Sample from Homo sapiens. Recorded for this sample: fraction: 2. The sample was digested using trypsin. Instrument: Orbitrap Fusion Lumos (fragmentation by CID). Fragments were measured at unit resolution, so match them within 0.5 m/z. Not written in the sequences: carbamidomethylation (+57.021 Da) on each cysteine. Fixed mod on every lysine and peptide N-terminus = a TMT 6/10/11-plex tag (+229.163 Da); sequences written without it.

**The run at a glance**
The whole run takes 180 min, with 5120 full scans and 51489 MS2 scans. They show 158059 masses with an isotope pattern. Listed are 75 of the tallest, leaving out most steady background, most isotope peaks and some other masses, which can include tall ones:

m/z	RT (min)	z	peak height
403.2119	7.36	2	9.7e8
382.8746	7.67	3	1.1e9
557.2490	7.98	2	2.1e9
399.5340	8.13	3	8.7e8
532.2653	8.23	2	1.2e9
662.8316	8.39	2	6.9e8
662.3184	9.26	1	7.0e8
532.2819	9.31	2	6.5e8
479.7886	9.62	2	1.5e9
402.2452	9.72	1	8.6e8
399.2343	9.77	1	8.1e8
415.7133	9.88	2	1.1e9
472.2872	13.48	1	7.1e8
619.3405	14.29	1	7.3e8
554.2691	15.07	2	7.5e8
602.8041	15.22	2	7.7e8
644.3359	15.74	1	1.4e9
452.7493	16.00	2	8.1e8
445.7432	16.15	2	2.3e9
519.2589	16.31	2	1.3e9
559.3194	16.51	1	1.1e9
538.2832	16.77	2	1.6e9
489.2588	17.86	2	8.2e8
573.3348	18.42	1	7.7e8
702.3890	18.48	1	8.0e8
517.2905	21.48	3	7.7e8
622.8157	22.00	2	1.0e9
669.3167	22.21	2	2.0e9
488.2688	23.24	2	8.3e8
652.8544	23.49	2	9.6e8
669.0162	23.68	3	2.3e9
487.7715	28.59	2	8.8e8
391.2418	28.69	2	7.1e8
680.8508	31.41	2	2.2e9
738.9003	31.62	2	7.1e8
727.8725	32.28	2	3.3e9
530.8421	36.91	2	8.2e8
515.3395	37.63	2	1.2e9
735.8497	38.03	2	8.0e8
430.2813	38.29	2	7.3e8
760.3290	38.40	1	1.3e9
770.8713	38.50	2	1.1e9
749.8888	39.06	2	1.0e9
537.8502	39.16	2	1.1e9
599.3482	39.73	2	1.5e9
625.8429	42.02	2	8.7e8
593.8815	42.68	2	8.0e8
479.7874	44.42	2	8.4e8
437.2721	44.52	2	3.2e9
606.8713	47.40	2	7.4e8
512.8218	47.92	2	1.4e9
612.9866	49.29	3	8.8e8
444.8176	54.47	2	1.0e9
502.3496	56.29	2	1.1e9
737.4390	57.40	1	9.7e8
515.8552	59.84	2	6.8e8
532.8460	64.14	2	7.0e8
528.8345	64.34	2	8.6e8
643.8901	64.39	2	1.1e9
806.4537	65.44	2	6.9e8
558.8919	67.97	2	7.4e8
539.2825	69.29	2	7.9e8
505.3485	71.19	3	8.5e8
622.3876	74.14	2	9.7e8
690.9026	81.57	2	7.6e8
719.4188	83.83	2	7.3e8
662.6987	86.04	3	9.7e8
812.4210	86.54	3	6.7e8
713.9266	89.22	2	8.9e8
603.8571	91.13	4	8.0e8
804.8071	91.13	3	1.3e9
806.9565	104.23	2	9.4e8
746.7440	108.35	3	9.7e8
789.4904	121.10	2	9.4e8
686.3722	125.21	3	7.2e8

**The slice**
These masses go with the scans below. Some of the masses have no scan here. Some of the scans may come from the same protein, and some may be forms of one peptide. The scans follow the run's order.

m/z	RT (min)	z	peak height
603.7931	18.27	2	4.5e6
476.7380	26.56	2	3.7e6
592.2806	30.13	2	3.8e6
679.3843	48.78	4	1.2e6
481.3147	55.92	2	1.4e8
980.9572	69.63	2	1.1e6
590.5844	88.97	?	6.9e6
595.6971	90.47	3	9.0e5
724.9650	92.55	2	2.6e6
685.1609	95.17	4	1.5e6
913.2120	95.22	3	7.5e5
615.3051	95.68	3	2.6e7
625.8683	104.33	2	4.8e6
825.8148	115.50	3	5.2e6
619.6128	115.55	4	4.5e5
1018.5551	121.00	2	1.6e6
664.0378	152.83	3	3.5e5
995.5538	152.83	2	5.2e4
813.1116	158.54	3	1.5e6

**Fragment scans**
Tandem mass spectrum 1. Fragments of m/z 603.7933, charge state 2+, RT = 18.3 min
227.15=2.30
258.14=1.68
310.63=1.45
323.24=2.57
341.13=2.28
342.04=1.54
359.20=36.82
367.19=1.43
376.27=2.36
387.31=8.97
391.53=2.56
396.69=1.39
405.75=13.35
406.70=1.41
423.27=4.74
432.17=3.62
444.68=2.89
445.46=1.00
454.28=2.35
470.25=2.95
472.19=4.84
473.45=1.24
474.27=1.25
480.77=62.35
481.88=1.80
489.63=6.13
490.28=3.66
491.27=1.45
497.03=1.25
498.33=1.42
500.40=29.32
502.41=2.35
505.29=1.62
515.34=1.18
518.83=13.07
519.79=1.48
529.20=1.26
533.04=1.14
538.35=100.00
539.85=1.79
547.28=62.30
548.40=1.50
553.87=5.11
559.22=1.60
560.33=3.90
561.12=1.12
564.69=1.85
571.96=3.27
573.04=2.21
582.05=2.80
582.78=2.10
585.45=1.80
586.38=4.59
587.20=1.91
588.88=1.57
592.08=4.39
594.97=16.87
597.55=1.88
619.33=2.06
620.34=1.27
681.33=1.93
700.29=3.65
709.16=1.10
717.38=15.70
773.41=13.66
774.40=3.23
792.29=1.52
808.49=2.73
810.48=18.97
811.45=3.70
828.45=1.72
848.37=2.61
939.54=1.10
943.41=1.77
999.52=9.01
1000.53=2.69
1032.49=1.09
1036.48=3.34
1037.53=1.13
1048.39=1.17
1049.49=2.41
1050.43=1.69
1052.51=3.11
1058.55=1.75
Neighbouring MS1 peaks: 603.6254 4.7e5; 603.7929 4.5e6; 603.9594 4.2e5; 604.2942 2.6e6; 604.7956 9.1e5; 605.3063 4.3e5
Proposed peptides:
  ERSDQDDL: likely
Protein: tRNA-splicing endonuclease subunit Sen2 (TSEN2, Q8NCE0), if the peptide is right
Annotated peaks: b1 at 359.20; y4-H2O at 472.19; b6²⁺ at 480.77; y4 at 490.28; y4+i at 491.27; b7²⁺ at 538.35; parent-H2O²⁺ at 594.97; b4-NH3 at 700.29; b4 at 717.38; y7 at 848.37

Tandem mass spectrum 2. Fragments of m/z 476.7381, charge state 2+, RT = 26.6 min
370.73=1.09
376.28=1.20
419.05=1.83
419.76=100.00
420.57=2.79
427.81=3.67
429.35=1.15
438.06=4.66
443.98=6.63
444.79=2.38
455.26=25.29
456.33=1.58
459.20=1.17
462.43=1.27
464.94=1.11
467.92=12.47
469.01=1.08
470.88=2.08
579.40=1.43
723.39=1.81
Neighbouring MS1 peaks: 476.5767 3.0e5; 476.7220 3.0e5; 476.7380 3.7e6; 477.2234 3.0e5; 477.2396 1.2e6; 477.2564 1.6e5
Proposed peptides: no confident match

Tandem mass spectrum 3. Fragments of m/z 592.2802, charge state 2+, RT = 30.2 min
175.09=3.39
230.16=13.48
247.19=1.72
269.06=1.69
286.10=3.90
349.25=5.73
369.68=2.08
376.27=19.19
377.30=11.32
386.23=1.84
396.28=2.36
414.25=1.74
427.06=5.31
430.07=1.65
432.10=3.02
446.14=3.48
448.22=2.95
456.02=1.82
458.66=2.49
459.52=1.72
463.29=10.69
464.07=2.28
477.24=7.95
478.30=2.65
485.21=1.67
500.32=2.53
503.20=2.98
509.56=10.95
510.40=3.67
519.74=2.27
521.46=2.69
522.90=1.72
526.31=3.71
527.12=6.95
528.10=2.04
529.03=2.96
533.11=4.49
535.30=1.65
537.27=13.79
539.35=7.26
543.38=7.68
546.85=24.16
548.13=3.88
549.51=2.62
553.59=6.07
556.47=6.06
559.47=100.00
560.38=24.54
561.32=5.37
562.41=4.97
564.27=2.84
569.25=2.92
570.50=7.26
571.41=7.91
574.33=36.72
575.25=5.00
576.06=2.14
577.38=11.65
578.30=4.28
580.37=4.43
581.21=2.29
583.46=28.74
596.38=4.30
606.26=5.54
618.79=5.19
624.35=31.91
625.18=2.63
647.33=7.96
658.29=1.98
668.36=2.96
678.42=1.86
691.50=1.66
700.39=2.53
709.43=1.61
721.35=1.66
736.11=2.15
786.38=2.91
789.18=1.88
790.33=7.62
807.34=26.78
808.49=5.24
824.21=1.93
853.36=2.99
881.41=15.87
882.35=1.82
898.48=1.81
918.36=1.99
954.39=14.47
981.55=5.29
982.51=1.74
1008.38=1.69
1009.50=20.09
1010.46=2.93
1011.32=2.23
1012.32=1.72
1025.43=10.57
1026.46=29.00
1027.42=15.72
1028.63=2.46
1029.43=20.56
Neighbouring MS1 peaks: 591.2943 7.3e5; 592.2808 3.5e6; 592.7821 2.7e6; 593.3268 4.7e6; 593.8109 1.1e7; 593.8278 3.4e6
Proposed peptides:
  FCSPCQR: confident
Protein: rRNA N(6)-adenosine-methyltransferase ZCCHC4 (ZCCHC4, Q9H5U6)
Annotated peaks: y1 at 175.09; a1 at 349.25; b1 at 377.30; y3 at 463.29; b2 at 537.27; parent-H2O²⁺ at 583.46; a3 at 596.38; b3-H2O at 606.26; b3 at 624.35; b3+i at 625.18; y5 at 647.33; y6-NH3 at 790.33; y6 at 807.34; y6+i at 808.49; b5 at 881.41; b5+i at 882.35; b6 at 1009.50; b6+i at 1010.46

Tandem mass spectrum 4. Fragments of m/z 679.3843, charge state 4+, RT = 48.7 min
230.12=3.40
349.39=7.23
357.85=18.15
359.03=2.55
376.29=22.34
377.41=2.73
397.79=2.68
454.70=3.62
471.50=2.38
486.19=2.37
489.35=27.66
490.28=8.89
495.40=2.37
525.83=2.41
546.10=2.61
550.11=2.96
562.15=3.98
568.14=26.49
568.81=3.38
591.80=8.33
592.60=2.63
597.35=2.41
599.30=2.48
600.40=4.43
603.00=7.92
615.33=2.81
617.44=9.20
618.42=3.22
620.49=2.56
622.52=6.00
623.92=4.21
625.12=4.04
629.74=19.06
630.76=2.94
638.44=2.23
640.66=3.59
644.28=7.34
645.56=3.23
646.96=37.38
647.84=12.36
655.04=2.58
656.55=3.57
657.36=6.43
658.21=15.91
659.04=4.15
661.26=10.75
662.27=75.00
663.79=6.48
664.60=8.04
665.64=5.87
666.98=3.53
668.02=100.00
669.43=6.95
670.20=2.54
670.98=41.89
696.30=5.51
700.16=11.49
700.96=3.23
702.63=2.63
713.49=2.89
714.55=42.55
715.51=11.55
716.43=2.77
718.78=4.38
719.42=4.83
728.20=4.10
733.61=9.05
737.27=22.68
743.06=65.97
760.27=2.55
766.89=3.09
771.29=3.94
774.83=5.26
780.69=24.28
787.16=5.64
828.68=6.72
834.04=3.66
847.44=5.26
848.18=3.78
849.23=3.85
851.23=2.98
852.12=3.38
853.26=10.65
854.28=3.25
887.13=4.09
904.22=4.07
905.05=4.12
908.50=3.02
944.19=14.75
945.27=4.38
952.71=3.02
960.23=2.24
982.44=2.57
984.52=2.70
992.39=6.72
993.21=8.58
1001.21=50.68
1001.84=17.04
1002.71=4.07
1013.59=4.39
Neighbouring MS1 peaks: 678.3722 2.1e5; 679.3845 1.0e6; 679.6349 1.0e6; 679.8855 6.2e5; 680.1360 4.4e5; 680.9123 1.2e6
Proposed peptides:
  RTYEEGLKHEANNPQLK: confident
Protein: Stress-induced-phosphoprotein 1 (STIP1, P31948)
Annotated peaks: y4²⁺ at 357.85; y1 at 376.29; y1+i at 377.41; y2 at 489.35; y2+i at 490.28; b10³⁺ at 568.14; b11³⁺ at 591.80; y3 at 617.44; y3+i at 618.42; b12³⁺ at 629.74; b13³⁺ at 668.02; b14³⁺ at 700.16; y4 at 714.55; y4+i at 715.51; b15³⁺ at 743.06; b16³⁺ at 780.69; b5 at 908.50; b12²⁺ at 944.19; b13²⁺ at 1001.21; y7 at 1013.59

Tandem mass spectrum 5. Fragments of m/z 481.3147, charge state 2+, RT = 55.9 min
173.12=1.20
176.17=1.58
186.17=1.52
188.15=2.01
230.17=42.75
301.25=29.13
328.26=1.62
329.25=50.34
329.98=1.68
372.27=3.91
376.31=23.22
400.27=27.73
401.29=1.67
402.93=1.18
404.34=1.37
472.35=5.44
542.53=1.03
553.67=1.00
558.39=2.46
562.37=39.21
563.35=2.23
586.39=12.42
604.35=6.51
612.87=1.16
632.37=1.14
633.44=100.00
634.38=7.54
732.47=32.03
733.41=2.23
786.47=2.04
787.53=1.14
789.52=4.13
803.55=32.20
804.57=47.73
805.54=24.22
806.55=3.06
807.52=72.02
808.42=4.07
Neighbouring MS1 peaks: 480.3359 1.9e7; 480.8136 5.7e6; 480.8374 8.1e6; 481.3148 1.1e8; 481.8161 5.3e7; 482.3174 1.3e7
Proposed peptides: no peptide assigned

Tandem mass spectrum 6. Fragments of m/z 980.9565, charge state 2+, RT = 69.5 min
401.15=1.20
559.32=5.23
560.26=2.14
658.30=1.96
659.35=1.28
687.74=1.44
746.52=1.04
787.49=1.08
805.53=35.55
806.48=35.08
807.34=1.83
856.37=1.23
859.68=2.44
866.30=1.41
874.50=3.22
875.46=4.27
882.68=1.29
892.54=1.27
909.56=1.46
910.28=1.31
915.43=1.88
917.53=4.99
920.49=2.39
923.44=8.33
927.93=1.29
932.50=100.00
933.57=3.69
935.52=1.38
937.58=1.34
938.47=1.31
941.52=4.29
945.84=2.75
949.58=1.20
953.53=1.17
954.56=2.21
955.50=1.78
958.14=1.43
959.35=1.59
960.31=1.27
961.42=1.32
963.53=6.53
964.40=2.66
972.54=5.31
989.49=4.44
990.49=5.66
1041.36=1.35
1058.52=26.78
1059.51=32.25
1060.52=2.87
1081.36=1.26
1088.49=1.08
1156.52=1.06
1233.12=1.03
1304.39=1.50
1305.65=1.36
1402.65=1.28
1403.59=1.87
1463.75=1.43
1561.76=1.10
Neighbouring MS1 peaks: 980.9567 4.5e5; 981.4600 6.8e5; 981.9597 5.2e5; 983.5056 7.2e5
Proposed peptides: no reliable match

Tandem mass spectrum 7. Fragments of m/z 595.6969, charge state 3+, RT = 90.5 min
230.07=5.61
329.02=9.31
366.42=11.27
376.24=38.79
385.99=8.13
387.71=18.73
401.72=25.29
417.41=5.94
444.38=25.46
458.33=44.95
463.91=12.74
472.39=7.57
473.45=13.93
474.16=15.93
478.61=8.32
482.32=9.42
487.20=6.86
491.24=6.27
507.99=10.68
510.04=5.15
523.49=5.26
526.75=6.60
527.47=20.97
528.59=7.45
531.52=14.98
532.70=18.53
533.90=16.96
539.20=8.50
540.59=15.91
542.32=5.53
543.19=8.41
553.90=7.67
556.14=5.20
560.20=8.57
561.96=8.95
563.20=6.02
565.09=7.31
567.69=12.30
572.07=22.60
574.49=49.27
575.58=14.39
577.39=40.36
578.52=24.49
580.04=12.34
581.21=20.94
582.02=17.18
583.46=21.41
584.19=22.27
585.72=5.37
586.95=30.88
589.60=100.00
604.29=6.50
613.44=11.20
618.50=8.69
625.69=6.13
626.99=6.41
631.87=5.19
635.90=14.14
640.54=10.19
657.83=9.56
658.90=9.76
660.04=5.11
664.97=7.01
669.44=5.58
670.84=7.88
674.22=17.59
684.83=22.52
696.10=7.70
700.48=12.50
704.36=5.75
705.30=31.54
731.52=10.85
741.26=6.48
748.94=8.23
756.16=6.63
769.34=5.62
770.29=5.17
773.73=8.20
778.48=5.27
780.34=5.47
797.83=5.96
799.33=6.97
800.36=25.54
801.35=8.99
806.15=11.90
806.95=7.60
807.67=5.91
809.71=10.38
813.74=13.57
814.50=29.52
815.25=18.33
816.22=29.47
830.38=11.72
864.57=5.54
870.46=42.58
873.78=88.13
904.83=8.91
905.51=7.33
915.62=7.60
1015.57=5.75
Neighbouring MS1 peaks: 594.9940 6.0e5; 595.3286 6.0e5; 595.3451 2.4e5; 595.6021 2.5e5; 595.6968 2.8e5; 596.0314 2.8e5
Proposed peptides:
  KSGALPVAWLER: confident
Protein: GPI-anchor transamidase component GPAA1 (GPAA1, O43292)
Annotated peaks: b4²⁺ at 401.72; b5²⁺ at 458.33; parent-H2O³⁺ at 589.60; y5 or b2 at 674.22; b9²⁺ at 684.83; b3 at 731.52; b10²⁺ at 741.26; b11²⁺ at 806.15; y7 at 870.46; b5 at 915.62

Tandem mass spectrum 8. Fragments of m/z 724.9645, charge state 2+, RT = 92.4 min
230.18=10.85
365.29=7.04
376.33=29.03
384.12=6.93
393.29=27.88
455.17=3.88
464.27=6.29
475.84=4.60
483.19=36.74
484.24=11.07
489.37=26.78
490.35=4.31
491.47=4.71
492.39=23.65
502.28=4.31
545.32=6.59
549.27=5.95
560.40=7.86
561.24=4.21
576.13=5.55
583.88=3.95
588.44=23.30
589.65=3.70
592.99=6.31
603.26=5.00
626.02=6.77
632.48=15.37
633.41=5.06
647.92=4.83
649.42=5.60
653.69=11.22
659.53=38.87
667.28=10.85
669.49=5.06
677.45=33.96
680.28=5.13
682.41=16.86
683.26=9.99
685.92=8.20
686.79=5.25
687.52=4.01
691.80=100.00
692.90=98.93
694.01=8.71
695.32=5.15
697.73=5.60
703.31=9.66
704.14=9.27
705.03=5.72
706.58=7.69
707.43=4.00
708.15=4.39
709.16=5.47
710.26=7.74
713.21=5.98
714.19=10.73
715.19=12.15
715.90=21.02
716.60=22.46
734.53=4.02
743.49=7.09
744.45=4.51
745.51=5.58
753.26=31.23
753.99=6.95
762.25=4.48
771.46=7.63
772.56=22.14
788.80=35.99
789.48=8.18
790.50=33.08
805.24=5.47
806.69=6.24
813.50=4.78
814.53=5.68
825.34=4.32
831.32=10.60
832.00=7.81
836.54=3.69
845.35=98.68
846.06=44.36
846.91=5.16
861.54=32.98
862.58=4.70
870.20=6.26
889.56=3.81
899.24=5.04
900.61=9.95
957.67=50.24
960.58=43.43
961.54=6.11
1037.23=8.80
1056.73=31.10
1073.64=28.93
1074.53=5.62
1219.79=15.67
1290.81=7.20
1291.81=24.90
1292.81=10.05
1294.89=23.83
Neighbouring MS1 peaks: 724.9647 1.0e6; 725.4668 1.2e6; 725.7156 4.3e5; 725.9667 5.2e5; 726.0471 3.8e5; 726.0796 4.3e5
Proposed peptides:
  YVGQLAVLK: confident
Protein: Kinesin-like protein KIF14 (KIF14, Q15058)
Annotated peaks: a1 at 365.29; y1 at 376.33; b1 at 393.29; a2 at 464.27; y2 at 489.37; y2+i at 490.35; b2 at 492.39; b3 at 549.27; y3 at 588.44; a4 at 649.42; y4 at 659.53; b4 at 677.45; parent-H2O²⁺ at 715.90; y5 at 772.56; b5 at 790.50; b6 at 861.54; b6+i at 862.58; y6 at 900.61; y7 at 957.67; b7 at 960.58; b7+i at 961.54; y8 at 1056.73; b8 at 1073.64; b8+i at 1074.53

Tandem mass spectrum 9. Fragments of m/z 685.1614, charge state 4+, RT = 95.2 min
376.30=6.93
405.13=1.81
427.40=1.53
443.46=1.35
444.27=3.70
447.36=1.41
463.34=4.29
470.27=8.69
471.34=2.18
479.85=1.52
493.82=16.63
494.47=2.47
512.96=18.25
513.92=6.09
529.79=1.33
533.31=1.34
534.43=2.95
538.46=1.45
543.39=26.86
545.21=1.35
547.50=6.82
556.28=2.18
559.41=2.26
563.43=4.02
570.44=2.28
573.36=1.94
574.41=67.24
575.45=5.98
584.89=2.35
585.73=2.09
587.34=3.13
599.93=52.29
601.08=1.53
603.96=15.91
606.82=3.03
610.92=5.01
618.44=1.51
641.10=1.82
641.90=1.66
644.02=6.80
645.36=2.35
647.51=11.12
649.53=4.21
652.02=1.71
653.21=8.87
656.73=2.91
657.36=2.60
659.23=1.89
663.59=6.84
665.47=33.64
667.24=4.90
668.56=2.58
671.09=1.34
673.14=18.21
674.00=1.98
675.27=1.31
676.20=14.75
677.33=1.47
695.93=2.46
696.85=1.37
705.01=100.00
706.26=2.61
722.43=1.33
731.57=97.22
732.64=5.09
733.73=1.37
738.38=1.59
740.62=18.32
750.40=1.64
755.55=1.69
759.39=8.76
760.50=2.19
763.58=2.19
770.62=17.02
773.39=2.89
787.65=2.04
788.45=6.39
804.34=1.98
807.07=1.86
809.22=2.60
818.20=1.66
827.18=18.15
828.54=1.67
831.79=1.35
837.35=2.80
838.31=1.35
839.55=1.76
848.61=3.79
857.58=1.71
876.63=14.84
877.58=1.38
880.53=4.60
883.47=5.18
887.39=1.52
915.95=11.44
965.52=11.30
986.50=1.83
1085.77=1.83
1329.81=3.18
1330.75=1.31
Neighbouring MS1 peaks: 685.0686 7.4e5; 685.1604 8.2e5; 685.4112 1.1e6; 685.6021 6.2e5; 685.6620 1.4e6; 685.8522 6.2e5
Proposed peptides:
  SQTVQNVVLMPVSTPKPPK: confident
Protein: Glucocorticoid modulatory element-binding protein 1 (GMEB1, Q9Y692)
Annotated peaks: y1 at 376.30; y9³⁺ at 470.27; b7²⁺ at 493.82; y5²⁺ at 512.96; b8²⁺ at 543.39; y6²⁺ at 563.43; y3 at 570.44; b9²⁺ at 599.93; b4 at 645.36; b10²⁺ at 665.47; y9²⁺ at 705.01; y16³⁺ at 731.57; y17-H2O³⁺ at 759.39; b12²⁺ at 763.58; y10²⁺ at 770.62; b5 at 773.39; y11²⁺ at 827.18; y12²⁺ at 876.63; b10 at 1329.81; b10+i at 1330.75

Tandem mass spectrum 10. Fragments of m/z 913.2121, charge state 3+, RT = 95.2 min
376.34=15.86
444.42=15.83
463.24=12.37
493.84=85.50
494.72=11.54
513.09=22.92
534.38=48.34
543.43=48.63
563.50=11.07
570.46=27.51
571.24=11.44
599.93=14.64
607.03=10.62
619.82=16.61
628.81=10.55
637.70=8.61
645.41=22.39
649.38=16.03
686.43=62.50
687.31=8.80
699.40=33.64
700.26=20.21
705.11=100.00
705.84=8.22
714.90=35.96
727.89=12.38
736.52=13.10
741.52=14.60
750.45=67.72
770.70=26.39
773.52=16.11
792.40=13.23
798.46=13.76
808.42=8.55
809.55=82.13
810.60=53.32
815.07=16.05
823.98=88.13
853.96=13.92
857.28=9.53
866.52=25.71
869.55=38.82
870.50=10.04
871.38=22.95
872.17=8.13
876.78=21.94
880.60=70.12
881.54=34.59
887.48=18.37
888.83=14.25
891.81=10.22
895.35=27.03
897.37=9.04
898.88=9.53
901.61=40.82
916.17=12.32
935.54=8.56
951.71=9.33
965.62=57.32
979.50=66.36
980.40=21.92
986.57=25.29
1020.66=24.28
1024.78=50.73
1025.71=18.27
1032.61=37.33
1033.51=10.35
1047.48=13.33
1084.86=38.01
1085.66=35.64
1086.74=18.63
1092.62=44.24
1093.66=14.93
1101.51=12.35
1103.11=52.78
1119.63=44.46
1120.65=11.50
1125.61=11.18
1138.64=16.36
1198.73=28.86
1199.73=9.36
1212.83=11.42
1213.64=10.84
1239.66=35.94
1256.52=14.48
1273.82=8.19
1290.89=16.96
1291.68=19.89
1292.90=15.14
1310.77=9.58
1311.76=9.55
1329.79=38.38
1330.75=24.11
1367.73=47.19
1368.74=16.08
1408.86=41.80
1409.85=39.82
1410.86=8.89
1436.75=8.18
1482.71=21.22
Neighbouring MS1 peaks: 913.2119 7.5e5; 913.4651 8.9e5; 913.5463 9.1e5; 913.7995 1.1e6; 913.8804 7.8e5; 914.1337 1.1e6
Same neutral mass as scan 9, in a different charge state and at about the same time. Recurring here: scan 9's b9²⁺, b10, y1, y3, y5²⁺, y9²⁺, y10²⁺ and y12²⁺.
Proposed peptides:
  SQTVQNVVLMPVSTPKPPK: confident
Protein: Glucocorticoid modulatory element-binding protein 1 (GMEB1, Q9Y692)
Annotated peaks: y1 at 376.34; y5²⁺ at 513.09; y3 at 570.46; b9²⁺ at 599.93; b4 at 645.41; y9²⁺ at 705.11; y10²⁺ at 770.70; b5 at 773.52; b6-H2O at 869.55; b6-H2O+i at 870.50; y12²⁺ at 876.78; b6 at 887.48; b7 at 986.57; y5 at 1024.78; y5+i at 1025.71; y15²⁺ at 1047.48; b16²⁺ at 1084.86; y6 at 1125.61; b9 at 1198.73; b9+i at 1199.73; y7 at 1212.83; y7+i at 1213.64; b10 at 1329.79; b10+i at 1330.75; y9 at 1408.86; y9+i at 1409.85

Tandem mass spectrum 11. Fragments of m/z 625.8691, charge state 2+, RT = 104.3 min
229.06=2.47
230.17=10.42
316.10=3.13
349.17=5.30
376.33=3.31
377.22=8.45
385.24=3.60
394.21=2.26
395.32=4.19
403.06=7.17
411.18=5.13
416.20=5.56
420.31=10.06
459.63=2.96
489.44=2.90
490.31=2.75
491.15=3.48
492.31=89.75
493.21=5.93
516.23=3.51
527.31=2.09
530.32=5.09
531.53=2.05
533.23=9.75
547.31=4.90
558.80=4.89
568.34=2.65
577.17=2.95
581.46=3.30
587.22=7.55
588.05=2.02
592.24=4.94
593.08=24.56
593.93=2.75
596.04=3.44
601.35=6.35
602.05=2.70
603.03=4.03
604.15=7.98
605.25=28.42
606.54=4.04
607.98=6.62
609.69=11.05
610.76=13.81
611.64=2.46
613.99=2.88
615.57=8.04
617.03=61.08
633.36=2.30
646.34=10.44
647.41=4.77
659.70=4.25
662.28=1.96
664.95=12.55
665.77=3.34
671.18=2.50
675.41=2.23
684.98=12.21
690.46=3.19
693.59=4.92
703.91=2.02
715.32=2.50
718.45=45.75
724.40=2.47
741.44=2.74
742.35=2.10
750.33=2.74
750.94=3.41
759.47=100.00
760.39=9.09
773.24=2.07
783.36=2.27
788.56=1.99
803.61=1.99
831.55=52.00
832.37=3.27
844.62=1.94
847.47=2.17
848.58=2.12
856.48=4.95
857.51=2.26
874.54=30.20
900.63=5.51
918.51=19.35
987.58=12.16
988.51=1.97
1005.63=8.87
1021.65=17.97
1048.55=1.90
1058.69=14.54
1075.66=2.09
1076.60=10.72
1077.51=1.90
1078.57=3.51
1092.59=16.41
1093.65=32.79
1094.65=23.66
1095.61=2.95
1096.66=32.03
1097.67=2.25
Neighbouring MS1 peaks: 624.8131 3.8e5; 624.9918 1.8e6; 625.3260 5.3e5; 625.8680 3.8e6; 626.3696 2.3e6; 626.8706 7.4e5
Proposed peptides:
  FDLLISSAR: confident
Protein: Glucocorticoid modulatory element-binding protein 1 (GMEB1, Q9Y692)
Annotated peaks: a1 at 349.17; b1 at 377.22; y4 at 420.31; b2 at 492.31; b2+i at 493.21; y5-NH3 at 516.23; y5 at 533.23; b3 at 605.25; parent-H2O²⁺ at 617.03; y6 at 646.34; y6+i at 647.41; a4 at 690.46; b4 at 718.45; y7-H2O at 741.44; y7 at 759.47; y7+i at 760.39; b5 at 831.55; b5+i at 832.37; y8-H2O at 856.48; y8 at 874.54; b6-H2O at 900.63; b6 at 918.51; b7-H2O at 987.58; b7 at 1005.63; b8-H2O at 1058.69; b8 at 1076.60; b8+i at 1077.51

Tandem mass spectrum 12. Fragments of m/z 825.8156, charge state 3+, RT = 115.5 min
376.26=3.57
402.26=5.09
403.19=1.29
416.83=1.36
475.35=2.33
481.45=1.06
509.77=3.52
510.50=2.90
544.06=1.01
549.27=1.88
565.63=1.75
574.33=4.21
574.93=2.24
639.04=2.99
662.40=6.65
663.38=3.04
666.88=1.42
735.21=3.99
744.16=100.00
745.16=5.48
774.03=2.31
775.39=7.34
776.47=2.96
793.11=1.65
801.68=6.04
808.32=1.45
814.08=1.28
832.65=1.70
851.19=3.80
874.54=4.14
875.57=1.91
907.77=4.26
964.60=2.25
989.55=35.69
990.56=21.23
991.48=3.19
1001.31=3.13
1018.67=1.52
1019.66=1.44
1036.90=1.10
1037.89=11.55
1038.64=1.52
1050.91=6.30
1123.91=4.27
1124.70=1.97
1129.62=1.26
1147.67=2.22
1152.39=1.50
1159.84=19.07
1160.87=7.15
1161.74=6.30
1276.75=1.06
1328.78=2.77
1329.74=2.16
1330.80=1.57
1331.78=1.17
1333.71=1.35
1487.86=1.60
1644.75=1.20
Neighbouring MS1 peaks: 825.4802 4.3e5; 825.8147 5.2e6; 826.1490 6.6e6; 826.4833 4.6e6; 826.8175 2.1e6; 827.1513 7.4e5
Proposed peptides:
  GDFLIVDPIEEGEKVK: confident
Protein: Probable RNA-binding protein EIF1AD (EIF1AD, Q8N9N8)
Annotated peaks: y1 at 376.26; b2 at 402.26; b2+i at 403.19; y2 at 475.35; y5²⁺ at 509.77; b3 at 549.27; y6²⁺ at 574.33; y7²⁺ at 639.04; b4 at 662.40; b4+i at 663.38; y9²⁺ at 744.16; b5 at 775.39; b5+i at 776.47; y10²⁺ at 801.68; y3 at 832.65; y11²⁺ at 851.19; b6 at 874.54; b6+i at 875.57; y12²⁺ at 907.77; b7 at 989.55; b7+i at 990.56; b14²⁺ at 1001.31; y14²⁺ at 1037.89; y6 at 1147.67; b10 at 1328.78; b10+i at 1329.74

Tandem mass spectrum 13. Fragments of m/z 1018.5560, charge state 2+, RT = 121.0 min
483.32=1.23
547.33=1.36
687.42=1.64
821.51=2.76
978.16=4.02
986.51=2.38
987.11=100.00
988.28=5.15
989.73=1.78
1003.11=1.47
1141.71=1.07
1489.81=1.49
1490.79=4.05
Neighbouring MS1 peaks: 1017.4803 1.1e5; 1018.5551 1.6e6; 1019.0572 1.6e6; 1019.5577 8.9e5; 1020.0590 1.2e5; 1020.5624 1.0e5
Proposed peptides:
  LGM(+15.99)PQFLSTEAQSLLR: possible
Protein: Ribosomal protein S6 kinase alpha-1 (RPS6KA1, Q15418), if the peptide is right
Annotated peaks: b3 at 547.33; y6 at 687.42; y9-H2O at 986.51; y13 at 1489.81

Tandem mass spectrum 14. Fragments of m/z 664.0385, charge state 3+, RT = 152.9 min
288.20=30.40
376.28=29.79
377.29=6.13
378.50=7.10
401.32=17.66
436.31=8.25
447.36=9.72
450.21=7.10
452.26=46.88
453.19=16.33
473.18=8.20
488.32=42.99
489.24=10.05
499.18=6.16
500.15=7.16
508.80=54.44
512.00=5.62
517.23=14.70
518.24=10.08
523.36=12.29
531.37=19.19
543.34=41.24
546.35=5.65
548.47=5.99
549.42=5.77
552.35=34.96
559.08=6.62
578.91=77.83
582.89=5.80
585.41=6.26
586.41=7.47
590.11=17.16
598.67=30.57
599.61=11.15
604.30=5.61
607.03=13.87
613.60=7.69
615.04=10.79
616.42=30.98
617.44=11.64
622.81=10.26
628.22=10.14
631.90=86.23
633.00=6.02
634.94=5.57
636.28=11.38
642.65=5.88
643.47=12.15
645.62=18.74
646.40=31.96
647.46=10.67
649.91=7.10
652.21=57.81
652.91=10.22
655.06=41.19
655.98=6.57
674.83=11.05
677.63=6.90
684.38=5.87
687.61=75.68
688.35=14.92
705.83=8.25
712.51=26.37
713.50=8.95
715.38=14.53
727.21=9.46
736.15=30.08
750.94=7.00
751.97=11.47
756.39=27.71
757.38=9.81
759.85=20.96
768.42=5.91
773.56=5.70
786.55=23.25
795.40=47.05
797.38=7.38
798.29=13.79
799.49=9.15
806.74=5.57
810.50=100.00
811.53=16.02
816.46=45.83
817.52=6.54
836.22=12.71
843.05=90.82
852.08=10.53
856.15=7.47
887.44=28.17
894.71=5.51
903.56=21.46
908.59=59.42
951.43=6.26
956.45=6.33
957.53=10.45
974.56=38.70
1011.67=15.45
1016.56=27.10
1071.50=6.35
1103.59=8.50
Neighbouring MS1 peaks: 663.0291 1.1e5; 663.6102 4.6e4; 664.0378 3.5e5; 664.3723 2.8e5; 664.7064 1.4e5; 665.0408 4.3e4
Proposed peptides:
  LGMPQFLSAEAQSLLR: confident
Protein: Ribosomal protein S6 kinase alpha-6 (RPS6KA6, Q9UK32)
Annotated peaks: y2 at 288.20; y3 at 401.32; y4 at 488.32; y4+i at 489.24; b3 at 531.37; b8-H2O²⁺ at 543.34; b8²⁺ at 552.35; b9-H2O²⁺ at 578.91; y5 at 616.42; y5+i at 617.44; b10-H2O²⁺ at 643.47; b10²⁺ at 652.21; b11²⁺ at 688.35; b12²⁺ at 751.97; b5 at 756.39; b5+i at 757.38; b13-H2O²⁺ at 786.55; b13²⁺ at 795.40; y7 at 816.46; y7+i at 817.52; b14-H2O²⁺ at 843.05; b14²⁺ at 852.08; y8 at 887.44; b6 at 903.56; b15²⁺ at 908.59; y9-NH3 at 957.53; y9 at 974.56; b7 at 1016.56; b8 at 1103.59

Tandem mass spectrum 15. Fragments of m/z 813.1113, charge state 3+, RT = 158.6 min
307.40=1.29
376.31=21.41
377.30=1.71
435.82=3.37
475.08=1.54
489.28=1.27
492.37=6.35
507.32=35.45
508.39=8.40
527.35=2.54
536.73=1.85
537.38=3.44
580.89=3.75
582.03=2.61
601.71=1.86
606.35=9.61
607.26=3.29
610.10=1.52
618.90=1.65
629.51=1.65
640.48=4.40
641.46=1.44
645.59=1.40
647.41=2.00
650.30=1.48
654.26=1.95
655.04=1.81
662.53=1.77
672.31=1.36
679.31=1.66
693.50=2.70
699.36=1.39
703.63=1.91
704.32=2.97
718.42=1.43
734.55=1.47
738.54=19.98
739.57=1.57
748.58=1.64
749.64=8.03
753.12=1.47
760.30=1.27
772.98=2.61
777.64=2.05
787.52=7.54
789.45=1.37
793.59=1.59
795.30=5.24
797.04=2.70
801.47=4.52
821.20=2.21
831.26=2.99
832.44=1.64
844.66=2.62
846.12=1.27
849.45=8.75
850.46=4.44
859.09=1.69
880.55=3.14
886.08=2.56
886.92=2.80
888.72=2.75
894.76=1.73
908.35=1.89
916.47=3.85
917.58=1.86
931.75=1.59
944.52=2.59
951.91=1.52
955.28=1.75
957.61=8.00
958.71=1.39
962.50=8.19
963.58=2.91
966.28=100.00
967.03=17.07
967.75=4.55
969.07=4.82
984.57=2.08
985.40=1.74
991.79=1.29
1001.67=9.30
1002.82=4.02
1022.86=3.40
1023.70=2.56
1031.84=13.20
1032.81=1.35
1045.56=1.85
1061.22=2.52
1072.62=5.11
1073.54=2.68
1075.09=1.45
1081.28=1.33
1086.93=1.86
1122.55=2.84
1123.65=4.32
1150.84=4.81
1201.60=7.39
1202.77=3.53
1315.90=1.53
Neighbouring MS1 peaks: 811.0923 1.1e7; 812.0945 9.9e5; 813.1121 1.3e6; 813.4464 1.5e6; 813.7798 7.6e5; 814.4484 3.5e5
Proposed peptides:
  SPLLFTLAENCIDQVMK: confident
Protein: Tetratricopeptide repeat protein 27 (TTC27, Q6P3X3)
Annotated peaks: y1 at 376.31; y1+i at 377.30; y2 at 507.32; y2+i at 508.39; b3 at 527.35; y3 at 606.35; y3+i at 607.26; b4 at 640.48; b4+i at 641.46; b11²⁺ at 738.54; b5 at 787.52; y5 at 849.45; y5+i at 850.46; b14²⁺ at 916.47; y6-H2O at 944.52; y6 at 962.50; y6+i at 963.58; b15²⁺ at 966.28; b7 at 1001.67; b7+i at 1002.82; b16²⁺ at 1031.84; y16²⁺ at 1061.22; b8 at 1072.62; b8+i at 1073.54; y7 at 1122.55; b9 at 1201.60; b9+i at 1202.77

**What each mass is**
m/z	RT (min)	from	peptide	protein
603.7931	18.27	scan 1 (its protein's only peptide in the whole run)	ERSDQDDL (uncertain)	TSEN2, if the peptide is right (rests on one peptide)
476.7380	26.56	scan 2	unassigned	-
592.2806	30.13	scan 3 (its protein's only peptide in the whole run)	FCSPCQR	ZCCHC4 (rests on one peptide)
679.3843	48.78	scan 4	RTYEEGLKHEANNPQLK	STIP1
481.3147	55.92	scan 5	unassigned	-
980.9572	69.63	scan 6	unassigned	-
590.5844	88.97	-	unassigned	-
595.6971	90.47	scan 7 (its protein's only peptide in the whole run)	KSGALPVAWLER	GPAA1 (rests on one peptide)
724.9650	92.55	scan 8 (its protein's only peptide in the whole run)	YVGQLAVLK	KIF14 (rests on one peptide)
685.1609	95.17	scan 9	SQTVQNVVLMPVSTPKPPK	GMEB1
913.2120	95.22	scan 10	SQTVQNVVLMPVSTPKPPK	GMEB1
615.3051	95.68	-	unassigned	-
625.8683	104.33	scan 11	FDLLISSAR	GMEB1
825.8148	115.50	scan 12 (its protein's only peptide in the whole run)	GDFLIVDPIEEGEKVK	EIF1AD (rests on one peptide)
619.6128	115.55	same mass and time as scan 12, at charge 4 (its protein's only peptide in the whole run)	GDFLIVDPIEEGEKVK	EIF1AD (rests on one peptide)
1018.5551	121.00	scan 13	LGM(+15.99)PQFLSTEAQSLLR (uncertain)	RPS6KA1, if the peptide is right
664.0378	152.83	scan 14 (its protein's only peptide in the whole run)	LGMPQFLSAEAQSLLR	RPS6KA6 (rests on one peptide)
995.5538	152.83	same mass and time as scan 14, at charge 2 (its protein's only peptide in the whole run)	LGMPQFLSAEAQSLLR	RPS6KA6 (rests on one peptide)
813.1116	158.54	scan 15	SPLLFTLAENCIDQVMK	TTC27

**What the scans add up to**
- Scans 9, 10 and 11: 2 peptides of Glucocorticoid modulatory element-binding protein 1 (GMEB1, Q9Y692). These scans cover residues 183-191 and 360-378 of its 573 residues.